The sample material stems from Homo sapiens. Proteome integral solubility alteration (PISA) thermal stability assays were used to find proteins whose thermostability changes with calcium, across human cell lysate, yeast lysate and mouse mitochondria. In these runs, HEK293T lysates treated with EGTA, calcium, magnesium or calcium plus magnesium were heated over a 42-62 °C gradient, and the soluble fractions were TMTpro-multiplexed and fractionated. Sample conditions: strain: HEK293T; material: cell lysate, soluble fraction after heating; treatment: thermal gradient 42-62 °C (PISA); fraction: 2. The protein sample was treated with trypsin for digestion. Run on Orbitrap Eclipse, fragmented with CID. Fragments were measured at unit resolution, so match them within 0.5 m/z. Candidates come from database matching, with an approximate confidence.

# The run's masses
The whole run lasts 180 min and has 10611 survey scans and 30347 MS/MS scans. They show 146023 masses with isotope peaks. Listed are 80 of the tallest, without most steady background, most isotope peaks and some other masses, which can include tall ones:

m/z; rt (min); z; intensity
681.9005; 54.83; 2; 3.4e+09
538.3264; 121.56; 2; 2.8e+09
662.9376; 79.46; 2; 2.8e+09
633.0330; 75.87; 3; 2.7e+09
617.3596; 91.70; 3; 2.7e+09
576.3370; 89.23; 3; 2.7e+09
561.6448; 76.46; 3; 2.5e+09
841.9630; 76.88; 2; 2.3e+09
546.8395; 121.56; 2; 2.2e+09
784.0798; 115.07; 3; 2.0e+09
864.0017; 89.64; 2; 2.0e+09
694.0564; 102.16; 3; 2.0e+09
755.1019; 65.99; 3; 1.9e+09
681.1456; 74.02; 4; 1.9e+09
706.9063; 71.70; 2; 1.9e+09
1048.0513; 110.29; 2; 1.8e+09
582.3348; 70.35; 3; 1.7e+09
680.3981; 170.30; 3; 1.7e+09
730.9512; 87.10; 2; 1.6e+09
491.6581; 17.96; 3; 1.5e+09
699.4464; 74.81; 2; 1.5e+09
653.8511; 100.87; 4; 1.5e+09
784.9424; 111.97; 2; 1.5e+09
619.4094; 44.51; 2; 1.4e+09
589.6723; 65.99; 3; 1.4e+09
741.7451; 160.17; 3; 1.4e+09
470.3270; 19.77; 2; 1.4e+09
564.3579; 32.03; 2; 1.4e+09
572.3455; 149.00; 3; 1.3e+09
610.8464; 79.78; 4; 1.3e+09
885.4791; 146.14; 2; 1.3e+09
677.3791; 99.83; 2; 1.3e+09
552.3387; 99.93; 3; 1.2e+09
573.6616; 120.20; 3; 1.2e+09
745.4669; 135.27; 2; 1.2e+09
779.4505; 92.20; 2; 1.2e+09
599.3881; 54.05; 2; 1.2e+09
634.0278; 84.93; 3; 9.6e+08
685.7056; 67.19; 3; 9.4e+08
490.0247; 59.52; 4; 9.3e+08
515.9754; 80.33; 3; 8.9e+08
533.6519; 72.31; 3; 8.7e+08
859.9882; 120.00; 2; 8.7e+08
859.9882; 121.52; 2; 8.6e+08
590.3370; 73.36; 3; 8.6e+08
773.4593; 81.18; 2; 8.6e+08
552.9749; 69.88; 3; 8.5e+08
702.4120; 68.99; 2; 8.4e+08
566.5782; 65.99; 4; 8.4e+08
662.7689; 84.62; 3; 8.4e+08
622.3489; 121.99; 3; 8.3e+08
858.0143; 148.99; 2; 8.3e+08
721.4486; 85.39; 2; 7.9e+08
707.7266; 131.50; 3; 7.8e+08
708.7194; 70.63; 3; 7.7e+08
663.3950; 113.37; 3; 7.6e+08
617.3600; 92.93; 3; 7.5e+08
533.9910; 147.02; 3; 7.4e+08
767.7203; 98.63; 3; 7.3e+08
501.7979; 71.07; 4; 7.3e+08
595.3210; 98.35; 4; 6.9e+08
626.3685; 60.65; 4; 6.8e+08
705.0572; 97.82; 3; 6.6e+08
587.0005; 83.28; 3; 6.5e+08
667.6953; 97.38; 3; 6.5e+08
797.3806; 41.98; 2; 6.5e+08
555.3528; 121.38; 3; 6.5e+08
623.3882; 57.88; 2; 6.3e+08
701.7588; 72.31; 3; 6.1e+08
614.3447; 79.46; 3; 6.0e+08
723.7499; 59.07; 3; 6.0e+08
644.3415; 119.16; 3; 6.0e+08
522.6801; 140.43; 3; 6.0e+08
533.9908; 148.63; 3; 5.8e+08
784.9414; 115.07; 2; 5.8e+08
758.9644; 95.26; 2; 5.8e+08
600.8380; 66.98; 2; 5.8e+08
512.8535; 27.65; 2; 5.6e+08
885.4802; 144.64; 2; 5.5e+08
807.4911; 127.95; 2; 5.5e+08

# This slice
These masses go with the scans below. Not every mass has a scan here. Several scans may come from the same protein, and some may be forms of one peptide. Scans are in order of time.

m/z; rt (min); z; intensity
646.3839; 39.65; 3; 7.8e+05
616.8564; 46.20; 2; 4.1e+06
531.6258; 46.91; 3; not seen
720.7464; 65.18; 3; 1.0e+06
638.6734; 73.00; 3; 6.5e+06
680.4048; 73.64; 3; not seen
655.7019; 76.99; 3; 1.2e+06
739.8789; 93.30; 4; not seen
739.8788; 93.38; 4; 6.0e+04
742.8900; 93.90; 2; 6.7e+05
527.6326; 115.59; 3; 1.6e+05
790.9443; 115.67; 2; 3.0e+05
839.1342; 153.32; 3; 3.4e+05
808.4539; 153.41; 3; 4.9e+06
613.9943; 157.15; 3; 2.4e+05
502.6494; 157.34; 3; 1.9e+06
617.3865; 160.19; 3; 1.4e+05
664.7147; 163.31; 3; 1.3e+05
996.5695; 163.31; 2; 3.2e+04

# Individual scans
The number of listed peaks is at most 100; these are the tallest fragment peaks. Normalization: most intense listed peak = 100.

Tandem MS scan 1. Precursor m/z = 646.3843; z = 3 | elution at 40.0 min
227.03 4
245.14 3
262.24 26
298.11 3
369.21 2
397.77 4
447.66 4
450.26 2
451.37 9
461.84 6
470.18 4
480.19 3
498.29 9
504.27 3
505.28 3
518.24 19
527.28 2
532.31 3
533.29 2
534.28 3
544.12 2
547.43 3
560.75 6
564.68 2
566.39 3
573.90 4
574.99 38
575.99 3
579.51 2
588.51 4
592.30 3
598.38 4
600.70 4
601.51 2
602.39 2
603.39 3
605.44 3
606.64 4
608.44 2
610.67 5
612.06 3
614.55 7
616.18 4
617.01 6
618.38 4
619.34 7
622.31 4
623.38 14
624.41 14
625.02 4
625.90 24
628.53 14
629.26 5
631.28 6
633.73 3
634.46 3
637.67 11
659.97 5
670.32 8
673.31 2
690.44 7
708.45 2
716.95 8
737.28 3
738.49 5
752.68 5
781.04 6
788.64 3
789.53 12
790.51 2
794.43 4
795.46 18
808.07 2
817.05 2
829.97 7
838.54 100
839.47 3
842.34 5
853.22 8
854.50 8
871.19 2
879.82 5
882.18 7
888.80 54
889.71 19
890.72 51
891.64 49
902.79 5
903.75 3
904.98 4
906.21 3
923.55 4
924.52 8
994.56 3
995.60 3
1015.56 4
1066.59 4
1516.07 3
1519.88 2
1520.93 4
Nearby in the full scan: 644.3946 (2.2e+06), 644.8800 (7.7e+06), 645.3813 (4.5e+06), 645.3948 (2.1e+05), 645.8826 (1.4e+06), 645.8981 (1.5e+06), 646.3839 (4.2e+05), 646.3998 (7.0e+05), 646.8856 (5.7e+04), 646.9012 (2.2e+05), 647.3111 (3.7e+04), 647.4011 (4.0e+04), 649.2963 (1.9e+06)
Candidate peptides: {"(tmtpro)-GK(tmtpro)QLIVANAGDSR": 0.99}
Source protein: Protein phosphatase 1G (PPM1G, O15355)
Fragment ions:
ion	m/z
y2+	262.24
b4++	518.24
b5++	574.99
y6+	619.34
b6++	624.41
b7++	659.97
y7+	690.44
b9++	752.68
b10++	781.04
y12++	788.64
y8+	789.53
y8+ isotope	790.51
b11++	838.54
b12++	882.18
y10+	1015.56

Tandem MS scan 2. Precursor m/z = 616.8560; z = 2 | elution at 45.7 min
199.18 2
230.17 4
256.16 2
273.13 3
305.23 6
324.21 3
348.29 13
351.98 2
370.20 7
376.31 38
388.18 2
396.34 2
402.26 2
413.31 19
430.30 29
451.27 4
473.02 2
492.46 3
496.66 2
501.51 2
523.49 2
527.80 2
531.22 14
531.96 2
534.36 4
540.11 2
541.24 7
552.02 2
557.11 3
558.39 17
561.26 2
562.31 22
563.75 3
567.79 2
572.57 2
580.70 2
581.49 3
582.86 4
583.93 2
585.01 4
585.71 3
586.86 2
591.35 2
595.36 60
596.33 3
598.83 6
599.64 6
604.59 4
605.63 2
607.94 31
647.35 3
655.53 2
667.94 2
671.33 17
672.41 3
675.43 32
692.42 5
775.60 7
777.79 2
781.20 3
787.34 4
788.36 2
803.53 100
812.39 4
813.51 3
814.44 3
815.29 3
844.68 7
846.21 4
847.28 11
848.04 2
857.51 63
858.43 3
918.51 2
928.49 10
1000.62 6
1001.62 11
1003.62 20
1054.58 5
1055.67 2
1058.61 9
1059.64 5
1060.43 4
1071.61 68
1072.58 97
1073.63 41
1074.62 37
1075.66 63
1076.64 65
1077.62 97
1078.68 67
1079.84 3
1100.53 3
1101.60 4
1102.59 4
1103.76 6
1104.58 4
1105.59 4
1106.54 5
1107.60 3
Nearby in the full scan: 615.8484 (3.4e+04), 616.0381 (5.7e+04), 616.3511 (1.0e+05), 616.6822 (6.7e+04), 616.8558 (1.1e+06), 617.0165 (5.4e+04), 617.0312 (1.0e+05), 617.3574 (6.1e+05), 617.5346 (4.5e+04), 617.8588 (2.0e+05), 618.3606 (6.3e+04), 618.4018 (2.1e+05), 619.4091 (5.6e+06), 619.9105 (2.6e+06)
Candidate peptides: {"(tmtpro)-AWLQPTGR": 0.99}
Source protein: Probable cysteine--tRNA ligase, mitochondrial (CARS2, Q9HA77)
Fragment ions:
ion	m/z
a1+	348.29
b1+	376.31
y4-NH3+	413.31
y4+	430.30
a2+	534.36
y5+	558.39
b2+	562.31
parent-H2O++	607.94
y6+	671.33
y6+ isotope	672.41
b3+	675.43
b4+	803.53
y7+	857.51
y7+ isotope	858.43
b6+	1001.62
b7+	1058.61
b7+ isotope	1059.64

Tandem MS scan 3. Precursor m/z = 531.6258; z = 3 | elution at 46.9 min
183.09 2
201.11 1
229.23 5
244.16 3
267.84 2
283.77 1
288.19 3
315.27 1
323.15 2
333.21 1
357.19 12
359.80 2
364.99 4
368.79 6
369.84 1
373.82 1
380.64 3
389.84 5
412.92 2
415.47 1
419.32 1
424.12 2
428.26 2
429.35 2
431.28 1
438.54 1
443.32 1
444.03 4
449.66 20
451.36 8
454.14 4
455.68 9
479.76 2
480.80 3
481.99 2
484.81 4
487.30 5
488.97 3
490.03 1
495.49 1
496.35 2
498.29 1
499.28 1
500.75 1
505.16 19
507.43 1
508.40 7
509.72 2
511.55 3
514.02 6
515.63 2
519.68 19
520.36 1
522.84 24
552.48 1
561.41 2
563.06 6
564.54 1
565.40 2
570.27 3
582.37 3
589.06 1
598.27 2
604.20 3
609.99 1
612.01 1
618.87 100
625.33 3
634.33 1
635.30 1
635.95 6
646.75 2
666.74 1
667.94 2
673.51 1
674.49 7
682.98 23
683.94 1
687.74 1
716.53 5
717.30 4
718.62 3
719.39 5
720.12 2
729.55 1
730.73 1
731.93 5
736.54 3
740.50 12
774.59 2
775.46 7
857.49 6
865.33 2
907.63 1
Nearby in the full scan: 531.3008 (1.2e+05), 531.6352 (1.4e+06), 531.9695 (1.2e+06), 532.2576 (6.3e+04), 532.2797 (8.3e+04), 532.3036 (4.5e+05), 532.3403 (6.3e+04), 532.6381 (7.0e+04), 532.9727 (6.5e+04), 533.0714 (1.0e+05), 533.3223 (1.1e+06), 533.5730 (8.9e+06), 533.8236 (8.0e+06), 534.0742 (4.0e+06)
Candidate peptides: no reliable match

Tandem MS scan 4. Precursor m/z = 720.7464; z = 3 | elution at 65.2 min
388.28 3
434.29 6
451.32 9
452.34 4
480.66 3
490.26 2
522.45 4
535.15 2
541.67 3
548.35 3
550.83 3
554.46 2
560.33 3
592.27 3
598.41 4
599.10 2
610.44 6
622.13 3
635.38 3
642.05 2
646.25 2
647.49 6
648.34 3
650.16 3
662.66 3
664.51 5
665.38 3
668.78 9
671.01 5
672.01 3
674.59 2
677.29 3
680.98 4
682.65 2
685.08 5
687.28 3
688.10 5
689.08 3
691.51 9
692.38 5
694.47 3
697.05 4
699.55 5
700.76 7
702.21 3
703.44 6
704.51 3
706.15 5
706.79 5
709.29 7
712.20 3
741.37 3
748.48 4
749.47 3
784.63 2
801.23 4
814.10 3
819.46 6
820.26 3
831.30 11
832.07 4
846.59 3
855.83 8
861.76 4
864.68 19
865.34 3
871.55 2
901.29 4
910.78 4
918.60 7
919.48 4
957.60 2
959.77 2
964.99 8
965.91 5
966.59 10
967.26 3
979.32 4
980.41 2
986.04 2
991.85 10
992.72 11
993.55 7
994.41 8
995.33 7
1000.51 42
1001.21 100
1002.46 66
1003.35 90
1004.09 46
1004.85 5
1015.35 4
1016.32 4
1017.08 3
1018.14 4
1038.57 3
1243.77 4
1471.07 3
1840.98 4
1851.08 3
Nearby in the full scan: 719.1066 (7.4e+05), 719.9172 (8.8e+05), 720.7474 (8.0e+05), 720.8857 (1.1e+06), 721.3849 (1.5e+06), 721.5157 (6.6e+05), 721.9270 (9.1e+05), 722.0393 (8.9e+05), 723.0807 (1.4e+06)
Candidate peptides: {"(tmtpro)-ETGVQVYNSLTGRK(tmtpro)": 0.90}
Source protein: Probable cysteine--tRNA ligase, mitochondrial (CARS2, Q9HA77)
Fragment ions:
ion	m/z
y1+	451.32
y1+ isotope	452.34
b3+	592.27
y8++	622.13
y3+	664.51
b4+	691.51
b4+ isotope	692.38
b5+	819.46
b13++	855.83
b6+	918.60
b6+ isotope	919.48

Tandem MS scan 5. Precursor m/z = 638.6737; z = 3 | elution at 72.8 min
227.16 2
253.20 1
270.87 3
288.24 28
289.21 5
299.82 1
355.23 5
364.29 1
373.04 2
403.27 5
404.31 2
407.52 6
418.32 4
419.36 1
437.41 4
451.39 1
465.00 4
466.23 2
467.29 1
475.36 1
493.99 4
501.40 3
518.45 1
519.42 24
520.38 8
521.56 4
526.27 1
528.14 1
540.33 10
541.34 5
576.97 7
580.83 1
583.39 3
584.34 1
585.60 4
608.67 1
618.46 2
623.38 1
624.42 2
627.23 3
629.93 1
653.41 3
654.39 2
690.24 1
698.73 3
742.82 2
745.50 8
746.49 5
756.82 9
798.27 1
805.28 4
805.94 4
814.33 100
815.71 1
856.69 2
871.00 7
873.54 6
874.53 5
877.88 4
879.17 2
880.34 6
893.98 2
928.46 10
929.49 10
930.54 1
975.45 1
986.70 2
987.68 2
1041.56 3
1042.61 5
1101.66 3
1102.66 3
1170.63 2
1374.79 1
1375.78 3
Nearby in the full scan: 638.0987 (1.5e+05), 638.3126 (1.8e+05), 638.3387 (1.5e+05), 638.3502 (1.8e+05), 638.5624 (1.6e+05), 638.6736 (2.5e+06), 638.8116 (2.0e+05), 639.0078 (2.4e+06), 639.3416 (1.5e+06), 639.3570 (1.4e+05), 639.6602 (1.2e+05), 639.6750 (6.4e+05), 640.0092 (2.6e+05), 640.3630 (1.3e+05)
Candidate peptides: {"(tmtpro)-LTPEQLDC(cam)IHDIR": 0.99}
Source protein: Transcription regulator protein BACH1 (BACH1, O14867)
Fragment ions:
ion	m/z
y4++	270.87
y2+	288.24
y3+	403.27
y3+ isotope	404.31
y6++	407.52
b1+	418.32
b1+ isotope	419.36
y7++	465.00
b2-H2O+	501.40
b2+	519.42
b2+ isotope	520.38
y4+	540.33
y4+ isotope	541.34
y9++	585.60
y5+	653.41
b4+	745.50
b4+ isotope	746.49
b10++	756.82
b11++	814.33
b5+	873.54
y7+	928.46
y8+	1041.56
b7+	1101.66
b9+	1374.79

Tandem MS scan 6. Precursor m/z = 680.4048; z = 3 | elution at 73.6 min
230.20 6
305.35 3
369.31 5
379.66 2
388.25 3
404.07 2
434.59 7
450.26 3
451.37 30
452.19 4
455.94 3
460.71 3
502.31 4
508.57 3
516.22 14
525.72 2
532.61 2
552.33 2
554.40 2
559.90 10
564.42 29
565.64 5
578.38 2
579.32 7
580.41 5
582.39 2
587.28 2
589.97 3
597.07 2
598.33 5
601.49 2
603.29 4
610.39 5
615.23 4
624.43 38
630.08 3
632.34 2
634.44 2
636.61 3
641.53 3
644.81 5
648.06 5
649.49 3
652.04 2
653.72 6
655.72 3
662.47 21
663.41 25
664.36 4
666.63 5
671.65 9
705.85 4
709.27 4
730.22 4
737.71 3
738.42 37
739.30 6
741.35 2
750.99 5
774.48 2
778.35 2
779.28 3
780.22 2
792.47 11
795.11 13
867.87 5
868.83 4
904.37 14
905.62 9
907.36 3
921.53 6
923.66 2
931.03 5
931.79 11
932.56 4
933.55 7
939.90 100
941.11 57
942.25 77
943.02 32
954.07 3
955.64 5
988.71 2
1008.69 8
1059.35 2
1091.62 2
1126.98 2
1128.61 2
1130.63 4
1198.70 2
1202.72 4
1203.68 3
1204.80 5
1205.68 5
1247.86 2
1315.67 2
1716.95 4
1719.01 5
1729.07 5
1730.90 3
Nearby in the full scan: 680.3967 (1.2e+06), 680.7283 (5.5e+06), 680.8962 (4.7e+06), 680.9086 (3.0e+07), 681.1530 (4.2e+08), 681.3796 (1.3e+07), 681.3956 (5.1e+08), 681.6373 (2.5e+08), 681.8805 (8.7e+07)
Candidate peptides: {"(tmtpro)-K(tmtpro)MYSEIDIK(tmtpro)": 0.99}
Source protein: 116 kDa U5 small nuclear ribonucleoprotein component (EFTUD2, Q15029)
Fragment ions:
ion	m/z
b1++	369.31
y1+	451.37
y1+ isotope	452.19
b3++	516.22
b4++	559.90
y2+	564.42
b5++	624.43
y3-NH3+	662.47
b7++	738.42
y4+	792.47
b8++	795.11
y5+	921.53
y6+	1008.69

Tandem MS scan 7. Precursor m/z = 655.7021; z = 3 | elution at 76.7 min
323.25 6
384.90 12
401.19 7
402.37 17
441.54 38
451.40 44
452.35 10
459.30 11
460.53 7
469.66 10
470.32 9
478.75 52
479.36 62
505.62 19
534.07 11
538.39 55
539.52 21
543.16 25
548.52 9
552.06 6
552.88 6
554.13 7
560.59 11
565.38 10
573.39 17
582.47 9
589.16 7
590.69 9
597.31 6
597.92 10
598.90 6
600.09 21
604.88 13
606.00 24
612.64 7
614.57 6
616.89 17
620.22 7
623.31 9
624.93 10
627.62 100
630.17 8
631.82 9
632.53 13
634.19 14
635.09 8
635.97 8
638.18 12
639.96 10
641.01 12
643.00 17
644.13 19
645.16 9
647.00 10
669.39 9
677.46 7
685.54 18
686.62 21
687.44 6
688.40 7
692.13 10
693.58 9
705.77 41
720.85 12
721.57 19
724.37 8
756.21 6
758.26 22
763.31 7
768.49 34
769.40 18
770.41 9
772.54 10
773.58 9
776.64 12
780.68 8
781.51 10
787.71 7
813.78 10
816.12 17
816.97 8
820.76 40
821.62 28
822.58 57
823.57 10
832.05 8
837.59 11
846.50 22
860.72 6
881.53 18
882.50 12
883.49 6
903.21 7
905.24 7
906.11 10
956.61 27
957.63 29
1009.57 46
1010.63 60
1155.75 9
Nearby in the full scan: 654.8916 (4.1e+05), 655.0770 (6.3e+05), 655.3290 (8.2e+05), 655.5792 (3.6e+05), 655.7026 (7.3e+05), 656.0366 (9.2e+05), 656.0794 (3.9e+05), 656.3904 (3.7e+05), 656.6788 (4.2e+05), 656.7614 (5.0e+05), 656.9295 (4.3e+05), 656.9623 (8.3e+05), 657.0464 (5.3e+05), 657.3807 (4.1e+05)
Candidate peptides: {"(tmtpro)-YSNVIQPSSFSK(tmtpro)": 0.99}
Source protein: Nucleoporin NUP42 (NUP42, O15504)
Fragment ions:
ion	m/z
b5++	441.54
y1+	451.40
y1+ isotope	452.35
y6++	478.75
b6++	505.62
y2+	538.39
y2+ isotope	539.52
b8++	597.31
b9++	641.01
b3+	669.39
y3+	685.54
y10++ or b10-H2O++	705.77
b4+	768.49
b4+ isotope	769.40
y4+	772.54
b5+	881.53
b5+ isotope	882.50
y6+	956.61
b6+	1009.57

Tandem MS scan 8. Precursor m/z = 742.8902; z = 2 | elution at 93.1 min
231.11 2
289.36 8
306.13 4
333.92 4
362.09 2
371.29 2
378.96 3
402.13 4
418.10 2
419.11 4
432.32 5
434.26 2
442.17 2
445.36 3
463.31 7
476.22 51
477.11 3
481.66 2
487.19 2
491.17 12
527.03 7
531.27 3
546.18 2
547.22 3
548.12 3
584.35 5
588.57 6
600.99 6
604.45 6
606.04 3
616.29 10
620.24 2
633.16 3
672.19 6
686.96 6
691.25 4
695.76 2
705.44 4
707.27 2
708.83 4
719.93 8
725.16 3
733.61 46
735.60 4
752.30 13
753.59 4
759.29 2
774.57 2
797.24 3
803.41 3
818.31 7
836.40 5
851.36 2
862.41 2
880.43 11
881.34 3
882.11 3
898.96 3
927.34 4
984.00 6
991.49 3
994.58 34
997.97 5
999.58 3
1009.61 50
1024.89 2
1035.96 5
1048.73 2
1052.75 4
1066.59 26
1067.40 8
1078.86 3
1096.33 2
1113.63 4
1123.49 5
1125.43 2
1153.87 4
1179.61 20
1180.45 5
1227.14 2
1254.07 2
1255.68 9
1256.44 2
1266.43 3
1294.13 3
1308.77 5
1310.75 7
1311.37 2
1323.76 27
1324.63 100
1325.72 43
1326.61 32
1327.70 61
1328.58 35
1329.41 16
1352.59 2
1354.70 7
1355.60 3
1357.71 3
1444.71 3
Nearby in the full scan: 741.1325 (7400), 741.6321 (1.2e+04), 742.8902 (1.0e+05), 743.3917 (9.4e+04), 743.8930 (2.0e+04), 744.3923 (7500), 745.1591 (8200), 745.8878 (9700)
Candidate peptides: {"(tmtpro)-EEAVFEAVMR": 0.98}
Source protein: Kelch-like protein 40 (KLHL40, Q2TBA0)
Fragment ions:
ion	m/z
y2+	306.13
b1+	434.26
y4+	476.22
y4+ isotope	477.11
b3-H2O+	616.29
a4+	705.44
y6+	752.30
b5-H2O+	862.41
b5+	880.43
b5+ isotope	881.34
b6-H2O+	991.49
b6+	1009.61
b8+	1179.61
b8+ isotope	1180.45
b9+	1310.75

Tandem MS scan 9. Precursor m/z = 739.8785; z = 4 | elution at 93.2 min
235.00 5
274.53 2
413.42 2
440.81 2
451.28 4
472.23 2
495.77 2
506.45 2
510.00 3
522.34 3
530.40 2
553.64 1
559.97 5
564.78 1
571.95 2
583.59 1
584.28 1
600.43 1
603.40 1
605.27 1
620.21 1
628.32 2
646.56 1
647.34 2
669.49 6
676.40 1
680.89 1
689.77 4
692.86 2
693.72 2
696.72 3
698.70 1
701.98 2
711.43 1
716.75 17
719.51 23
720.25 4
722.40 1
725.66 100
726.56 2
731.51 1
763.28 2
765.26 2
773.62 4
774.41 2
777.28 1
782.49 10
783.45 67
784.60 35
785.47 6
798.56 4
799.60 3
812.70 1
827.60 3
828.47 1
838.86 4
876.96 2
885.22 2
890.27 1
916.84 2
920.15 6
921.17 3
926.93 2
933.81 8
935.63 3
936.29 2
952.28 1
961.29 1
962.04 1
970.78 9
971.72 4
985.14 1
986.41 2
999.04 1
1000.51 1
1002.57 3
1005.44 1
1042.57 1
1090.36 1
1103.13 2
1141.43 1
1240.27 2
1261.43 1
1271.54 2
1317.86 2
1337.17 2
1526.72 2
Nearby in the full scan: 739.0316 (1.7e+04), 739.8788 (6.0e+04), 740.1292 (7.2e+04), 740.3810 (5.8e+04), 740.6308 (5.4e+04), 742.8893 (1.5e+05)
Candidate peptides: {"(tmtpro)-TYVDPHTYEDPTQAVHEFAK(tmtpro)": 0.99}
Source protein: Ephrin type-A receptor 3 (EPHA3, P29320)
Fragment ions:
ion	m/z
b5++	440.81
y1+	451.28
y2+	522.34
b7++	559.97
y3+	669.49
y10++	716.75
y16-H2O+++	719.51
y16+++	725.66
b4+	783.45
b4+ isotope	784.60
y4+	798.56
y13++	920.15
y5+	935.63
y14++	970.78
b15-H2O++	1002.57

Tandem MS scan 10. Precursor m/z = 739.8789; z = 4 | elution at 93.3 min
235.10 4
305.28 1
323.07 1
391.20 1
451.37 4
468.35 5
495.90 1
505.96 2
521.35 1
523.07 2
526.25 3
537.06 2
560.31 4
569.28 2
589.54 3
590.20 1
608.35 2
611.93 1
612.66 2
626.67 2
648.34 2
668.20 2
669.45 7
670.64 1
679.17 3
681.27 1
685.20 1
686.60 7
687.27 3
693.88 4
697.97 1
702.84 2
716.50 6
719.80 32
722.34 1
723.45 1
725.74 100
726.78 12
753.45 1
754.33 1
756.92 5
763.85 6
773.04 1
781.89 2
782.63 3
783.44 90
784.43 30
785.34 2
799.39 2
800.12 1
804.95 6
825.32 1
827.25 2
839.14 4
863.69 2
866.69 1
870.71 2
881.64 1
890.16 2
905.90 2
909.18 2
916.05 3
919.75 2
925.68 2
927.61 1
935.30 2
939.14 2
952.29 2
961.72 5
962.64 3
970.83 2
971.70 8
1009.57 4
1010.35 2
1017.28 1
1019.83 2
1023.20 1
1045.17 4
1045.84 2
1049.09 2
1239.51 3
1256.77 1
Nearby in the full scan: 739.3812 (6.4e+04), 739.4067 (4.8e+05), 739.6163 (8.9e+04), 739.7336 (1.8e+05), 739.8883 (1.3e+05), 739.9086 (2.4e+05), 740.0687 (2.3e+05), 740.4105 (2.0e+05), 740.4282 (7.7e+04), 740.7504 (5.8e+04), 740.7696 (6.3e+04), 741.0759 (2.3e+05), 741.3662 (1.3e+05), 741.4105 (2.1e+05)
The same precursor as scan 9 and at about the same time. Shared peaks include that scan's b4+, y1+, y3+, y10++ and y16+++.
Candidate peptides: {"(tmtpro)-TYVDPHTYEDPTQAVHEFAK(tmtpro)": 0.98}
Source protein: Ephrin type-A receptor 3 (EPHA3, P29320)
Fragment ions:
ion	m/z
y1+	451.37
y5++	468.35
y3+	669.45
y3+ isotope	670.64
y10++	716.50
y16+++	725.74
b4+	783.44
b4+ isotope	784.43

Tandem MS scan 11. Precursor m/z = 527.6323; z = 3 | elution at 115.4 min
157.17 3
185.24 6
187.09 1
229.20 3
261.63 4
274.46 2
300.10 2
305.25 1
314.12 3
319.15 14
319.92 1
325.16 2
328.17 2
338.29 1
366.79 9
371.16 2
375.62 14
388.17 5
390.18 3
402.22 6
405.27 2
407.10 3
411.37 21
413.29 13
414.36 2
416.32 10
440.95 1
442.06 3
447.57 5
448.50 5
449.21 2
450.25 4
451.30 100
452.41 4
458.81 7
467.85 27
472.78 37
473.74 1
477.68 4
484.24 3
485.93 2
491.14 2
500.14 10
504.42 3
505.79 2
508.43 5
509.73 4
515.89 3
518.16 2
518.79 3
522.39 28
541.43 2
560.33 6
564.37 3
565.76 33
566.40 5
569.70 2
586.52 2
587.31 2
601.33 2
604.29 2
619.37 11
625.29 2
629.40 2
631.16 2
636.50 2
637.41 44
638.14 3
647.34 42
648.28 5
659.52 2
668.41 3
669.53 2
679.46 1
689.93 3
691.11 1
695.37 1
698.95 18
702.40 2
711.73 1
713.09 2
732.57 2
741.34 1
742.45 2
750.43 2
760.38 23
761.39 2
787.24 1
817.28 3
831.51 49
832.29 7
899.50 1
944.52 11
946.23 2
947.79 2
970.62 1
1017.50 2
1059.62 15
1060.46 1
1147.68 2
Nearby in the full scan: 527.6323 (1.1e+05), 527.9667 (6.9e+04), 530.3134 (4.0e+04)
Candidate peptides: {"ALEDAFLAIDAK(tmtpro)": 0.99}
Source protein: Protein phosphatase 1G (PPM1G, O15355)
Fragment ions:
ion	m/z
a2+	157.17
b2+	185.24
b3+	314.12
y3++	319.15
y4++	375.62
y5++	411.37
b8++	416.32
y1+	451.30
y1+ isotope	452.41
y6++	467.85
b9++	472.78
b5+	500.14
y2-H2O+	504.42
y2+	522.39
y7++	541.43
b11++	565.76
y3-H2O+	619.37
y3+	637.41
b6+	647.34
b6+ isotope	648.28
y10++	698.95
y4-H2O+	732.57
y4+	750.43
b7+	760.38
b7+ isotope	761.39
b8+	831.51
b9+	944.52
b10+	1059.62
b10+ isotope	1060.46

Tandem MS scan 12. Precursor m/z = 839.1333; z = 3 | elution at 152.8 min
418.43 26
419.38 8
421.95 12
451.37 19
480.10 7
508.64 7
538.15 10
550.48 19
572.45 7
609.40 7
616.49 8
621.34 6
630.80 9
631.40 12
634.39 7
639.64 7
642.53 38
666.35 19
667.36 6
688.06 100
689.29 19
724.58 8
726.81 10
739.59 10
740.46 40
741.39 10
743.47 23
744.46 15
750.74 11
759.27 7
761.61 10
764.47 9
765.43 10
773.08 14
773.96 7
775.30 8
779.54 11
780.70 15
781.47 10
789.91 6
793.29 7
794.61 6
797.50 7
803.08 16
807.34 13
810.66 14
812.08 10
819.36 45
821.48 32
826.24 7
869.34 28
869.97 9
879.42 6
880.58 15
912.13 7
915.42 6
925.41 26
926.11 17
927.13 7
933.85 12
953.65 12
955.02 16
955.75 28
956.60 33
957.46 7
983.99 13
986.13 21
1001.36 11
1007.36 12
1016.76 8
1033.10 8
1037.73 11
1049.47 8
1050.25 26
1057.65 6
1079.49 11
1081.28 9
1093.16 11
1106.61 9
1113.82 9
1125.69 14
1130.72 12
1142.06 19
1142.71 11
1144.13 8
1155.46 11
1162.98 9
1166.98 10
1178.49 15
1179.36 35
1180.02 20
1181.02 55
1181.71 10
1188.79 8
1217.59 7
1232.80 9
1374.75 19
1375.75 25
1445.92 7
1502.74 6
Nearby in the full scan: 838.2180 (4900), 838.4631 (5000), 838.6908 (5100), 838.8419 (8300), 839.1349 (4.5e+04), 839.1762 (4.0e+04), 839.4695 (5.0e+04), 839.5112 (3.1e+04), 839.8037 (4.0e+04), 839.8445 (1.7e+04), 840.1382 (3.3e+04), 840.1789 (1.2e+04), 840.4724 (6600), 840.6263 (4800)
Candidate peptides: {"(tmtpro)-IPDIVLWPTC(cam)HDDVVK(tmtpro)": 0.99}
Source protein: Alkyldihydroxyacetonephosphate synthase, peroxisomal (AGPS, O00116)
Fragment ions:
ion	m/z
b1+	418.43
b1+ isotope	419.38
y1+	451.37
y2+	550.48
y8++	639.64
y9++	688.06
b4+	743.47
b10++	750.74
y4+	764.47
b11++	819.36
y5+	879.42
b6+	955.75
b14++	983.99
y14++	1001.36
y6+	1016.76
b15++	1033.10
y9+	1374.75

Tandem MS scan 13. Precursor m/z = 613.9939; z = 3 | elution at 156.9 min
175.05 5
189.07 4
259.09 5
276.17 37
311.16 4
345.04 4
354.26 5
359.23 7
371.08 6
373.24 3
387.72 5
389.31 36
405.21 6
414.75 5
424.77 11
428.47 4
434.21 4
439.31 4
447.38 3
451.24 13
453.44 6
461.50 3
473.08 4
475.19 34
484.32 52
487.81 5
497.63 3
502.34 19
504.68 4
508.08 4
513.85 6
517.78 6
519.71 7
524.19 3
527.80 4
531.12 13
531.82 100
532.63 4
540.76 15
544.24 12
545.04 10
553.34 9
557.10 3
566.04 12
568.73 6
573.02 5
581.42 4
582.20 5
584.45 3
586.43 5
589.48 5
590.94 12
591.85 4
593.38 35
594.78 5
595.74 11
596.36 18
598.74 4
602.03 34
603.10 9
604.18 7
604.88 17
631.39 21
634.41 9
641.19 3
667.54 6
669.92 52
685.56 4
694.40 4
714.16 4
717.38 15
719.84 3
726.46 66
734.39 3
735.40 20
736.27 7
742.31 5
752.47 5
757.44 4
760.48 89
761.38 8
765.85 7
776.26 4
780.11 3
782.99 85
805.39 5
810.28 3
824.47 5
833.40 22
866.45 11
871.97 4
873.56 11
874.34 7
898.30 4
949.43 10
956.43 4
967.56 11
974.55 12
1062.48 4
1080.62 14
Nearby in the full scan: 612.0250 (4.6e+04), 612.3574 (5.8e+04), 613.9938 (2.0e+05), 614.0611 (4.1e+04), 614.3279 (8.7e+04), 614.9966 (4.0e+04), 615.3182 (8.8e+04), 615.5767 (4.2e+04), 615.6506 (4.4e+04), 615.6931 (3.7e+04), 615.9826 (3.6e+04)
Candidate peptides: {"(tmtpro)-EEATMTIEELLTR": 0.99}
Source protein: Protein phosphatase 1G (PPM1G, O15355)
Fragment ions:
ion	m/z
y1+	175.05
y2+	276.17
y3+	389.31
b1+	434.21
b6-H2O++	475.19
b6++	484.32
y8++	487.81
y4+	502.34
b7-H2O++	531.82
b7++	540.76
y9++	553.34
b8-H2O++	596.36
y5+	631.39
b3+	634.41
b9++	669.92
b4-H2O+ or b10-H2O++	717.38
b10++	726.46
b4+	735.40
b4+ isotope	736.27
y6+	760.48
y6+ isotope	761.38
b11++	782.99
b12++	833.40
b5+	866.45
y7+	873.56
b6-H2O+	949.43
b6+	967.56
y8+	974.55
b7+	1080.62

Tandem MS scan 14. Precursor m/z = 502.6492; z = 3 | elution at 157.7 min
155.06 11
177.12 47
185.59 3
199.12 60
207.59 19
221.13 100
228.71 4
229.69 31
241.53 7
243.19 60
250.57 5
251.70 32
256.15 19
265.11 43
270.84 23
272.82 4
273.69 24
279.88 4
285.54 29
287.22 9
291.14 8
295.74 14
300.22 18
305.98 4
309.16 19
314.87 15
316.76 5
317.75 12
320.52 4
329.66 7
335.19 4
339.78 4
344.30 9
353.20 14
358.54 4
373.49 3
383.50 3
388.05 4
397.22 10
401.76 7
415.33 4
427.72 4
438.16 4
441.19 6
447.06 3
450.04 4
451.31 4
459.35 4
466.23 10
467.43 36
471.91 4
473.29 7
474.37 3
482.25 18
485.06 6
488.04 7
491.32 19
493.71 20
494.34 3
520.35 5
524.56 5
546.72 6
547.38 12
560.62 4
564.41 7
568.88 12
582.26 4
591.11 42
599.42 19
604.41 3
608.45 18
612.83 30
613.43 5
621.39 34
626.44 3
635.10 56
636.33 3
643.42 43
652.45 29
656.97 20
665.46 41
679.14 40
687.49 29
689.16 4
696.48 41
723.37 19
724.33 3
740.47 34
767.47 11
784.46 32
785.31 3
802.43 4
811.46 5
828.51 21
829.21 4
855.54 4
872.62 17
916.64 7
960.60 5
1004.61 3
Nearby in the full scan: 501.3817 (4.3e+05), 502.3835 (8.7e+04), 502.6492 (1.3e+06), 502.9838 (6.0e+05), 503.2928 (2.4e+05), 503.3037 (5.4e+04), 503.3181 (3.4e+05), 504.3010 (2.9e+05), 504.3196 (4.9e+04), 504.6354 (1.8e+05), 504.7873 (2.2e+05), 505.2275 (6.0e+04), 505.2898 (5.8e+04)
Candidate peptides: no reliable match

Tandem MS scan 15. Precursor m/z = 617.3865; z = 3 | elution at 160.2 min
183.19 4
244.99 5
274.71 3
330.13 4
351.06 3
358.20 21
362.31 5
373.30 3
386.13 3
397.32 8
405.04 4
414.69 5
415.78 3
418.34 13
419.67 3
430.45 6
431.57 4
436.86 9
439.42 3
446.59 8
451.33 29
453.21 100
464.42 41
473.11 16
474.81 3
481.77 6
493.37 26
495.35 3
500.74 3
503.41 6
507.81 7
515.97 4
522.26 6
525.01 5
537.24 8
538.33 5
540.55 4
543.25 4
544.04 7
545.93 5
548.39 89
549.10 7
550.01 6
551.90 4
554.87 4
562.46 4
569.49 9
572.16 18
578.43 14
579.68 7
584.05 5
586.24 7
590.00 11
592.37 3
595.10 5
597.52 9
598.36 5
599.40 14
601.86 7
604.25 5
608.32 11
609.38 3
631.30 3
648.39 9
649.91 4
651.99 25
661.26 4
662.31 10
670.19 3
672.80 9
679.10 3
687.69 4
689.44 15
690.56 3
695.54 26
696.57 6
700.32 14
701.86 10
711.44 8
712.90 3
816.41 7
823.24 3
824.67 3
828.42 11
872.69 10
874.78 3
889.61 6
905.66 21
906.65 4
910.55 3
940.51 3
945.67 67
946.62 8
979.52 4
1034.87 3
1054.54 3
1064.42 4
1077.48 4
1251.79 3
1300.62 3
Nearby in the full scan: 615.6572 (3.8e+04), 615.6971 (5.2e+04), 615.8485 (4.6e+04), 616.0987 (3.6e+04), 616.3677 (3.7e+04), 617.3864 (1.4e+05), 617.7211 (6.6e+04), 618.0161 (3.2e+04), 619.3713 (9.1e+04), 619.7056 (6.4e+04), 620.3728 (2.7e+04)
Candidate peptides: {"(tmtpro)-VLMPTVPIFPK(tmtpro)": 0.99}
Source protein: Ankyrin repeat domain-containing protein 34B (ANKRD34B, A5PLL1)
Fragment ions:
ion	m/z
y1+	451.33
y5++	453.21
b6-H2O++	464.42
y2+	548.39
b8-H2O++	569.49
b8++	578.43
b3+	648.39
b9++	651.99
y3+	695.54
y3+ isotope	696.57
b10++	700.32
y5+	905.66
y5+ isotope	906.65
b6+	945.67
b6+ isotope	946.62

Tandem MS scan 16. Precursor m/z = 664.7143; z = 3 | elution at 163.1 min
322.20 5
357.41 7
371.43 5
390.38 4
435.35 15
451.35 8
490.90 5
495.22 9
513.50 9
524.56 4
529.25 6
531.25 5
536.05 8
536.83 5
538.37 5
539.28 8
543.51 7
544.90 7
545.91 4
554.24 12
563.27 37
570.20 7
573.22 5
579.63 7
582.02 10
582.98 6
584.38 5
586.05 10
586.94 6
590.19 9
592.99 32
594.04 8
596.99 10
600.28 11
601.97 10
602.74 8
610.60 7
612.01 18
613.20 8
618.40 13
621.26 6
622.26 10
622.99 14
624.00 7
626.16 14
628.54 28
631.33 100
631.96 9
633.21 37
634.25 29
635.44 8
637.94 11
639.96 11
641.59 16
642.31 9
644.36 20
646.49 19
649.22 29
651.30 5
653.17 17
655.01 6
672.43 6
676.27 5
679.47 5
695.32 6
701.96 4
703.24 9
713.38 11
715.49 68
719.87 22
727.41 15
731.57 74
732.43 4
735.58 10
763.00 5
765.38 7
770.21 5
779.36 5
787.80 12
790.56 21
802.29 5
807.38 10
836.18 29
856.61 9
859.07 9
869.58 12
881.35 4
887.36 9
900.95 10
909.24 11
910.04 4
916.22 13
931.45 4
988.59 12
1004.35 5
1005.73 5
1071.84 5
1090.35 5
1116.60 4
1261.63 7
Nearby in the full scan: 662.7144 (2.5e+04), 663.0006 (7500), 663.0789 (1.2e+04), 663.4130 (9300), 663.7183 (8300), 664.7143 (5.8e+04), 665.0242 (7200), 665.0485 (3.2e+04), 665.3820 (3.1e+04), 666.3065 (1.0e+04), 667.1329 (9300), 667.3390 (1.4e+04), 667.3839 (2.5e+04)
Candidate peptides: {"(tmtpro)-LLSLPC(cam)TLNLQLM(ox)R": 0.99}
Source protein: Ubiquitin carboxyl-terminal hydrolase 48 (USP48, Q86UV5)
Fragment ions:
ion	m/z
y2+	322.20
a1+	390.38
y3+	435.35
b2-H2O+	513.50
y4+	563.27
b8-H2O++	592.99
b8++	601.97
b3+	618.40
y10++	631.33
b10++	715.49
b4+ or y12++	731.57
y6+	790.56
b12++	836.18
b6+	988.59
y10+	1261.63

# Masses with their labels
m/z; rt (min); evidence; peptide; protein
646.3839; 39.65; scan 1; (tmtpro)-GK(tmtpro)QLIVANAGDSR; PPM1G
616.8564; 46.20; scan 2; (tmtpro)-AWLQPTGR; CARS2
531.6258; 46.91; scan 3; not assigned; -
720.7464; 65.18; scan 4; (tmtpro)-ETGVQVYNSLTGRK(tmtpro); CARS2
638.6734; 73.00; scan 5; (tmtpro)-LTPEQLDC(cam)IHDIR; BACH1
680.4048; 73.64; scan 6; (tmtpro)-K(tmtpro)MYSEIDIK(tmtpro); EFTUD2
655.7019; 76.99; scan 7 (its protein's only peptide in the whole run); (tmtpro)-YSNVIQPSSFSK(tmtpro); NUP42 (rests on one peptide)
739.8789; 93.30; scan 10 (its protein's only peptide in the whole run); (tmtpro)-TYVDPHTYEDPTQAVHEFAK(tmtpro); EPHA3 (rests on one peptide)
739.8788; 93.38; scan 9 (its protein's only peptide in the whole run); (tmtpro)-TYVDPHTYEDPTQAVHEFAK(tmtpro); EPHA3 (rests on one peptide)
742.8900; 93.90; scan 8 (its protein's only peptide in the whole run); (tmtpro)-EEAVFEAVMR; KLHL40 (rests on one peptide)
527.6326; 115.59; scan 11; ALEDAFLAIDAK(tmtpro); PPM1G
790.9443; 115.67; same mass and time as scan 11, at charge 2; ALEDAFLAIDAK(tmtpro); PPM1G
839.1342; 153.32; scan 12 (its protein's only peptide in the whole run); (tmtpro)-IPDIVLWPTC(cam)HDDVVK(tmtpro); AGPS (rests on one peptide)
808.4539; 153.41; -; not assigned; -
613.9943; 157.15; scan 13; (tmtpro)-EEATMTIEELLTR; PPM1G
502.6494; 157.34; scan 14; not assigned; -
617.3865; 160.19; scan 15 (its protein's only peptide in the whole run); (tmtpro)-VLMPTVPIFPK(tmtpro); ANKRD34B (rests on one peptide)
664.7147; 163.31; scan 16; (tmtpro)-LLSLPC(cam)TLNLQLM(ox)R; USP48
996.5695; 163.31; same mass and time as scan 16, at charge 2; (tmtpro)-LLSLPC(cam)TLNLQLM(ox)R; USP48

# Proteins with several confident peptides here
- Scans 1, 11 and 13: 3 peptides of Protein phosphatase 1G (PPM1G, O15355). These scans cover residues 93-104, 147-159 and 338-350 of its 546 residues.
- Scans 2 and 4: 2 peptides of Probable cysteine--tRNA ligase, mitochondrial (CARS2, Q9HA77). These scans cover residues 41-62 of its 564 residues.